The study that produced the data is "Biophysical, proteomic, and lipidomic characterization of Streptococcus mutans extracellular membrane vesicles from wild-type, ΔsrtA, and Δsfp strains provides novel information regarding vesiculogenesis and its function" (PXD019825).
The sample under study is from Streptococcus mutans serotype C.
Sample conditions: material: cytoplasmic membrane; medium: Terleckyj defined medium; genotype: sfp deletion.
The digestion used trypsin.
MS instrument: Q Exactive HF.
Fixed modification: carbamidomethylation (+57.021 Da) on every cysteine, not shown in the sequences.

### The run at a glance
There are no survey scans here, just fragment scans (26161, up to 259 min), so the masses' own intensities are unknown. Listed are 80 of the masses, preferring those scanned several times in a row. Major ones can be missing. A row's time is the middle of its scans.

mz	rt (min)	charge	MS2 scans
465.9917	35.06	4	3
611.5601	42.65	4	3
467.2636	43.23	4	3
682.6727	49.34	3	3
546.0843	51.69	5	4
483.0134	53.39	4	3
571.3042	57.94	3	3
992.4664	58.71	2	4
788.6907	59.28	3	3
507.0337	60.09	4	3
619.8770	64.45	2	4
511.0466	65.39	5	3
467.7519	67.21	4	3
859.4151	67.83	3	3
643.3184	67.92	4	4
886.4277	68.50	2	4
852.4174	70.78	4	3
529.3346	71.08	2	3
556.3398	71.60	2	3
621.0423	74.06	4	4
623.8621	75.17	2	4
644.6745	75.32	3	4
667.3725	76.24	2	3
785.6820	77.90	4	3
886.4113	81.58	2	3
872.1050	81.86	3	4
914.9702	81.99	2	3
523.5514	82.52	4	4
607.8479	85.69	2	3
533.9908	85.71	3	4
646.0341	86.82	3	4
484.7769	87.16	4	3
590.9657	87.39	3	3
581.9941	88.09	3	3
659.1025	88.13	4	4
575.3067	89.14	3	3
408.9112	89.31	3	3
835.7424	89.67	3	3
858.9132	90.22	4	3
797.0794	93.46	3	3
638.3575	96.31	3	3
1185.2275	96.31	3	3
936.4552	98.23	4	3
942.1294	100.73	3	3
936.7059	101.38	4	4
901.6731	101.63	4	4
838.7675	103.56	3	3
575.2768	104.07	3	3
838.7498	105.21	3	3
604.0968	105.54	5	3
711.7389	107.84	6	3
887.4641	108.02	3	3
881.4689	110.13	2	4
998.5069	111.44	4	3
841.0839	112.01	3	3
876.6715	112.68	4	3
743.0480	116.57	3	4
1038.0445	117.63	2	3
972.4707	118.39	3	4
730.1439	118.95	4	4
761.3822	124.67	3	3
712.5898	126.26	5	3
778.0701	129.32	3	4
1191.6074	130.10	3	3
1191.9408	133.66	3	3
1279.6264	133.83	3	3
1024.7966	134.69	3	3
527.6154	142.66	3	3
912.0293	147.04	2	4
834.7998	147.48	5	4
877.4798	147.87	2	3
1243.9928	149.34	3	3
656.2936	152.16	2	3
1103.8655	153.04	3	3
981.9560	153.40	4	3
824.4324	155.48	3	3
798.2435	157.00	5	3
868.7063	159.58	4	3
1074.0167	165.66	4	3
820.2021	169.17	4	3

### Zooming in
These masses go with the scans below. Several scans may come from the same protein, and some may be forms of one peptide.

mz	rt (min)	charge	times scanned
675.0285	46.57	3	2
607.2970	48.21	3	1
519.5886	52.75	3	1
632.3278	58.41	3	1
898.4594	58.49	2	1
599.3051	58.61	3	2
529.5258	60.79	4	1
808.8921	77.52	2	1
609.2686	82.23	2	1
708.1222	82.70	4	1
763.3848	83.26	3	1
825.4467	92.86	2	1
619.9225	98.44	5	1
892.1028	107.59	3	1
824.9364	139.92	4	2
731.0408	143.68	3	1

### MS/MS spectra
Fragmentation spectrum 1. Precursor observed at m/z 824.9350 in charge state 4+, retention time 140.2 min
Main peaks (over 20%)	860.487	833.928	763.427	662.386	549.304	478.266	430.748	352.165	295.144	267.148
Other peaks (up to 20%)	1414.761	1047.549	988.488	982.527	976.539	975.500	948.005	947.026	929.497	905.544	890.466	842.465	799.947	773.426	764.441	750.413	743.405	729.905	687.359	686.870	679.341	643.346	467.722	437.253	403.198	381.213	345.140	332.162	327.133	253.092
Rank 1: FFGIGESHLVTLLHDLIAEQTDPTIAPYAK
Match confidence: secure
Competing matches: none
Labelled peaks:
ion	m/z
y8	860.49
y4	478.27
a2	267.15
y5	549.30
y8^2	430.75
b3	352.17
y6	662.39
b2	295.14
b15^2	833.93
y7	763.43
b16^2	890.47
y9	975.50
b17^2	947.03
b18^2	982.53
b13	1414.76
SHLV internal	437.25
APYA internal	403.20
b9	988.49
y3	381.21
y8-18	842.47
APY internal	332.16
HD internal	253.09
PTIAPY internal	643.35
QTD internal	345.14

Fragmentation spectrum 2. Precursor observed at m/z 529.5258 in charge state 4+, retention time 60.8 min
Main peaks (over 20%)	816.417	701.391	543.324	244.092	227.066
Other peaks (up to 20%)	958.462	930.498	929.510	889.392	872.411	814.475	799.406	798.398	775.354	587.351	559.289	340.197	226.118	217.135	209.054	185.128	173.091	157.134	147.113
Rank 1: no confident match

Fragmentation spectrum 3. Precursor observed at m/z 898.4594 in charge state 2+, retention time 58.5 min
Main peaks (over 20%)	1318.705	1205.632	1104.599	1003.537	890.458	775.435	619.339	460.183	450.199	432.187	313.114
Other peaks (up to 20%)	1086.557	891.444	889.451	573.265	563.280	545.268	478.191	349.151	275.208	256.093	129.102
Rank 1: ESGGFITTIDGVTQDKK
Match confidence: secure
Competing matches: none
Labelled peaks:
ion	m/z
y11	1205.63
y7	775.44
y10	1104.60
y8	890.46
b5-18	460.18
y9	1003.54
y5	619.34
y12	1318.71
a5	450.20
b4-18	313.11
SGGF internal	349.15
b5	478.19
b6-18	573.27
y2	275.21
precursor-18^2	889.45
y1-18	129.10
b3-18	256.09

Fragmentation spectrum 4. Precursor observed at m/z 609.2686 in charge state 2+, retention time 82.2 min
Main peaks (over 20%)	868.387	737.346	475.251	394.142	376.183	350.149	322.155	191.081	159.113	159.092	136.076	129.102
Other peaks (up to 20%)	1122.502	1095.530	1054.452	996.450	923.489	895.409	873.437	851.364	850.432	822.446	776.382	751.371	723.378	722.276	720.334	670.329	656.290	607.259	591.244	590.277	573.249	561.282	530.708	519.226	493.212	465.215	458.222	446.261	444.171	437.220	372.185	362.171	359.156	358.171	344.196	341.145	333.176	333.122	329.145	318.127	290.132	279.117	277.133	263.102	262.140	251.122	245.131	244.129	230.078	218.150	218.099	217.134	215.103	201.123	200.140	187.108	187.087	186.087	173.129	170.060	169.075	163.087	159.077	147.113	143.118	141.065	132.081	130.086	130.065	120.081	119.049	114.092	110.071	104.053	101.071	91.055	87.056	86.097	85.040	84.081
Rank 1: YWMFDVNDK
Match confidence: secure
Competing matches: none
Labelled peaks:
ion	m/z
immonium Y	136.08
y7	868.39
a2	322.16
b2	350.15
y6	737.35
y3	376.18
y4	475.25
MFD internal	394.14
immonium W	159.09
y1-18	129.10
y5	590.28
DV-28 internal	187.11
immonium K-17	84.08
y1	147.11
immonium F	120.08
y2	262.14
y3-17	359.16
immonium M	104.05
y1-17	130.09
MF-28 internal	251.12
DVN internal	329.15
FD internal	263.10
MF internal	279.12
y4-17	458.22
immonium N	87.06
WM-28 internal	290.13
y5-17	573.25
DVND internal	444.17
DV internal	215.10
MFDV internal	493.21
ND internal	230.08
y7-17	851.36
y3-18	358.17
FDV internal	362.17
y2-18	244.13
y8-17^2	519.23
WM internal	318.13

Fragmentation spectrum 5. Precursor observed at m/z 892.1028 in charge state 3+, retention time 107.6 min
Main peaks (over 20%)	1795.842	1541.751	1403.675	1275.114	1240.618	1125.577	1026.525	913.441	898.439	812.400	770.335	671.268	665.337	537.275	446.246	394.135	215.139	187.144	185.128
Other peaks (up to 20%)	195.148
Rank 1: ALSTMFDLPASHYDVITFQGAYAR
Match confidence: probable
Competing matches: none
Labelled peaks:
ion	m/z
IT-28 internal	187.14
y8	913.44
y12	1403.68
y16	1795.84
y9	1026.53
y16^2	898.44
y10	1125.58
IT internal	215.14
y5	537.28
y11	1240.62
y7	812.40
PASHYD internal	671.27
b2	185.13
y6	665.34

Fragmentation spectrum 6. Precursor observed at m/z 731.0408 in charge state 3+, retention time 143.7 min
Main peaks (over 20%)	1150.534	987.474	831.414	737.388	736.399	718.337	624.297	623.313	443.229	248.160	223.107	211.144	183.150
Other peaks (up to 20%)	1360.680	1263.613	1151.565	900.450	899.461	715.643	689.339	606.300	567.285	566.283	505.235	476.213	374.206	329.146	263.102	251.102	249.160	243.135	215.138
Rank 1: unassigned

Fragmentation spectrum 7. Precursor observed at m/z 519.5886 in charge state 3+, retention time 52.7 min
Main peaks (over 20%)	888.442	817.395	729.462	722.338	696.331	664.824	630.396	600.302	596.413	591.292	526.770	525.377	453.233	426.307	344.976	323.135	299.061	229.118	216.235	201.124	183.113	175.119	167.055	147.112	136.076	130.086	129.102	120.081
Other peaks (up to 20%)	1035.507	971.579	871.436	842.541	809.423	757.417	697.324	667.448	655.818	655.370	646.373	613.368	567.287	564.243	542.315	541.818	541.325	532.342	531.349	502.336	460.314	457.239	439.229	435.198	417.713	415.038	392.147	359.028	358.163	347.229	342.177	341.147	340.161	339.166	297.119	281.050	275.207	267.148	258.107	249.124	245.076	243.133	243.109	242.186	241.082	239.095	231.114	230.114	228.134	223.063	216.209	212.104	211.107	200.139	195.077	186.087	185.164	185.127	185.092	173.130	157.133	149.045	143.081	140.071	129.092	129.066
Rank 1: LDEFFASRPTSMR
Match confidence: secure
Competing matches: none
Labelled peaks:
ion	m/z
y12^2	722.34
y10^2	600.30
y11^2	664.82
immonium F	120.08
y9^2	526.77
b2	229.12
y5	591.29
a2	201.12
y1	175.12
y8^2	453.23
y8-17	888.44
y7-17	817.40
y11-18^2	655.82
b3	358.16
y9-17	1035.51
y7^2	417.71
DEF internal	392.15
b2-18	211.11

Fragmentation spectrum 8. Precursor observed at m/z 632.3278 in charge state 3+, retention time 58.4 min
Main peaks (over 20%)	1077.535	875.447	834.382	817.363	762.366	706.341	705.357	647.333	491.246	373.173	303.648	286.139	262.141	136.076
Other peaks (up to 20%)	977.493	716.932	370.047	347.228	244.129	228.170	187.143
Rank 1: VKESGGFITTIDGVTQDK
Match confidence: probable
Competing matches: none
Labelled peaks:
ion	m/z
y7	762.37
y6	647.33
y4	491.25
y2	262.14
IDG internal	286.14
b7	705.36
y8	875.45
y3-17	373.17
y10	1077.54
b2	228.17
y2-18	244.13

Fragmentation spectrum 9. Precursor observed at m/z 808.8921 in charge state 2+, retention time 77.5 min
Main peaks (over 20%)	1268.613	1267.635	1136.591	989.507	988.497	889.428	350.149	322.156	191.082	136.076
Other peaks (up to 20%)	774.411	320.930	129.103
Against scan 4, the neutral mass is about 399.25 Da heavier. Recurring here: that scan's b2. Moved by the same mass: scan 4's y5 to 989.51 (y9 here), y6 to 1136.59 (y10 here), y7 to 1267.64 (y11 here).
Rank 1: YWMFDVNDKLASK
Match confidence: probable
Competing matches: none
Labelled peaks:
ion	m/z
b2	350.15
immonium Y	136.08
a2	322.16
y9	989.51
y11	1267.64
y10	1136.59
y1-18	129.10

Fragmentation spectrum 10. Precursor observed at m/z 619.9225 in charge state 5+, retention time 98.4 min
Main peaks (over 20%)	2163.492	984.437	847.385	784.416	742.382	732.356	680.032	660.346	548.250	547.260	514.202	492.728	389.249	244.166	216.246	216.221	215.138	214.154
Rank 1: QIFGVHGFGDFRVPSLILQHDNNDLTR
Match confidence: uncertain
Competing matches: none
Labelled peaks:
ion	m/z
y7	847.39
y8	984.44
y6	732.36
y17^3	680.03
y3	389.25
LT internal	215.14
y8^2	492.73
y9-17^2	548.25
a2	214.15

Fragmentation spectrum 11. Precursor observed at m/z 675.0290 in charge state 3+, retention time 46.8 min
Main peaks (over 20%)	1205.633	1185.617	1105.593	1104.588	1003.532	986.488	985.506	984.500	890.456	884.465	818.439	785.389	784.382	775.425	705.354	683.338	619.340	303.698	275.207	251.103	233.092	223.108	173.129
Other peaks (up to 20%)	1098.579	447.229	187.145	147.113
Against scan 8, this peptide measures about 128.10 Da heavier. Shared peaks include scan 8's b7. Moved by the same mass: scan 8's y4 to 619.34 (y5 here), y6 to 775.43 (y7 here), y7 to 890.46 (y8 here), y8 to 1003.53 (y9 here), y10 to 1205.63 (y11 here).
Rank 1: VKESGGFITTIDGVTQDKK
Match confidence: secure
Competing matches: none
Labelled peaks:
ion	m/z
y8	890.46
y11	1205.63
b7	705.35
y5	619.34
y7	775.43
y9	1003.53
b8	818.44
y2	275.21
y10 isotope	1105.59
y10	1104.59
y1	147.11

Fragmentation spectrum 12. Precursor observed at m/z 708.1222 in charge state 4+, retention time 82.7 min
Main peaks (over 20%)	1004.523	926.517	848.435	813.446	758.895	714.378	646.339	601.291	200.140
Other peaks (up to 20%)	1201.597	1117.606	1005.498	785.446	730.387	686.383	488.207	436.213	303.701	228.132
Rank 1: ERSDLIVLCGGLGPTEDDLTKQTLAK
Match confidence: probable
Competing matches: none
Labelled peaks:
ion	m/z
b7	813.45
b6	714.38
b5	601.29
y14^2	758.90
b8	926.52
y2-18	200.14
b4	488.21
y13^2	730.39
a6	686.38
a7	785.45
GGL internal	228.13

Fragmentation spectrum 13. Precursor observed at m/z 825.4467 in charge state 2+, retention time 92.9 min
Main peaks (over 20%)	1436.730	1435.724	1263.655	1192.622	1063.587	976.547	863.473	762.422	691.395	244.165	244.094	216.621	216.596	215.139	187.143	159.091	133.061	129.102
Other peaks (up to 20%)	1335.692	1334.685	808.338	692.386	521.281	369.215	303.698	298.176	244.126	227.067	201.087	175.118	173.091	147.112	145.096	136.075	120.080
Rank 1: TITAAESLTAGLFQAR
Match confidence: secure
Competing matches: none
Labelled peaks:
ion	m/z
y8	863.47
a2	187.14
y10	1063.59
y11	1192.62
y6	691.40
y12	1263.66
y7	762.42
b2	215.14
y9	976.55
TA internal	173.09
y1	175.12
y13 isotope	1335.69
immonium F	120.08
y13	1334.69
b4-18	369.22
y4	521.28
AE internal	201.09
b3-18	298.18
TAA internal	244.13
TA-28 internal	145.10

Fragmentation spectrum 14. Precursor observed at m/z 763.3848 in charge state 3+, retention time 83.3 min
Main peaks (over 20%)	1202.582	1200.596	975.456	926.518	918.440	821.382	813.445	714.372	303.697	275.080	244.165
Compared with scan 12, the neutral mass is about 541.33 Da lighter. The peaks in common include scan 12's b6, b7 and b8.
Rank 1: ERSDLIVLCGGLGPTEDDLTK
Match confidence: probable
Competing matches: none
Labelled peaks:
ion	m/z
y9	975.46
b7	813.45
b6	714.37
b11	1200.60
y12	1202.58
b8	926.52
y8	918.44
y7	821.38
CGG internal	275.08

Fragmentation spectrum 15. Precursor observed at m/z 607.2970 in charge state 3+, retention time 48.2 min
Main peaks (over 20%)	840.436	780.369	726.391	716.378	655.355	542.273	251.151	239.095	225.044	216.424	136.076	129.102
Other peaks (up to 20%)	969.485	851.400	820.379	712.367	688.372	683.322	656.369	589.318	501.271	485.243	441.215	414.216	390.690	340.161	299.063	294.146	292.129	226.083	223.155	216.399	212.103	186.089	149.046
Rank 1: HLYQLANEAPNQFM[Oxidation]K
Match confidence: secure
Competing matches: none
Labelled peaks:
ion	m/z
y6	780.37
b5	655.36
y6-64	716.38
b4	542.27
b6	726.39
b7	840.44
immonium Y	136.08
b2	251.15
y1-18	129.10
b8	969.49
AN internal	186.09
PN internal	212.10
b3	414.22
b8^2	485.24
y7	851.40
a2	223.16
PNQ internal	340.16
y3	441.22
y5	683.32
y2	294.15
y6^2	390.69
YQ internal	292.13

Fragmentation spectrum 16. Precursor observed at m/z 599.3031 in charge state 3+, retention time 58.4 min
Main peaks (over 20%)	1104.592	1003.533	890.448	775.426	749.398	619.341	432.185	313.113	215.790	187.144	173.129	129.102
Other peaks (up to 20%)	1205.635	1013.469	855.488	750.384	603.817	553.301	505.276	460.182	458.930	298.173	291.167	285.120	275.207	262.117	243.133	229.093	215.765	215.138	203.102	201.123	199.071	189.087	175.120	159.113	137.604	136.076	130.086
The same neutral mass as scan 3, in a different charge state and at about the same time. Shared peaks include scan 3's y2, y5, y7, y8, y9, y10 and y11.
Rank 1: ESGGFITTIDGVTQDKK
Match confidence: probable
Competing matches: none
Labelled peaks:
ion	m/z
y8	890.45
y1-18	129.10
y7	775.43
y5	619.34
y9	1003.53
y10	1104.59
b4-18	313.11
y1-17	130.09
y2	275.21
y11	1205.64
b2-18	199.07
GGF internal	262.12
b5-18	460.18
a2	189.09

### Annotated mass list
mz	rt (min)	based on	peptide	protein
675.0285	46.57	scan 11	VKESGGFITTIDGVTQDKK	DUF4430 domain-containing protein (A0AAX1K5N0)
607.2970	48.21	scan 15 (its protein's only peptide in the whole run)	HLYQLANEAPNQFM[Oxidation]K	Amino acid permease (A0AAX1K3E6) (rests on one peptide)
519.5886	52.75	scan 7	LDEFFASRPTSMR	cinA
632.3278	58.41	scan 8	VKESGGFITTIDGVTQDK	DUF4430 domain-containing protein (A0AAX1K5N0)
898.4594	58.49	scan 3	ESGGFITTIDGVTQDKK	DUF4430 domain-containing protein (A0AAX1K5N0)
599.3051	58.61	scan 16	ESGGFITTIDGVTQDKK	DUF4430 domain-containing protein (A0AAX1K5N0)
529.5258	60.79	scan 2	unlabelled	-
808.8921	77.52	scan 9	YWMFDVNDKLASK	DUF4430 domain-containing protein (A0AAX1K5N0)
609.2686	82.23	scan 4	YWMFDVNDK	DUF4430 domain-containing protein (A0AAX1K5N0)
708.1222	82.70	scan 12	ERSDLIVLCGGLGPTEDDLTKQTLAK	cinA
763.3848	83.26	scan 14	ERSDLIVLCGGLGPTEDDLTK	cinA
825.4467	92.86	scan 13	TITAAESLTAGLFQAR	cinA
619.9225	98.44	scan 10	QIFGVHGFGDFRVPSLILQHDNNDLTR (uncertain)	aga, if the peptide is right
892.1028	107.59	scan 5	ALSTMFDLPASHYDVITFQGAYAR	aga
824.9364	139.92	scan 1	FFGIGESHLVTLLHDLIAEQTDPTIAPYAK	cinA
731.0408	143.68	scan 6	unlabelled	-

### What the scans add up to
- Scans 1, 7, 12, 13 and 14: 5 peptides of Putative competence-damage inducible protein (cinA, Q8DRX2). These scans cover residues 58-83, 99-111, 183-212 and 274-289 of its 418 residues.
- Scans 3, 4, 8, 9, 11 and 16: 5 peptides of DUF4430 domain-containing protein (IGS65_004505, A0AAX1K5N0). These scans cover residues 71-89 and 93-105 of its 129 residues.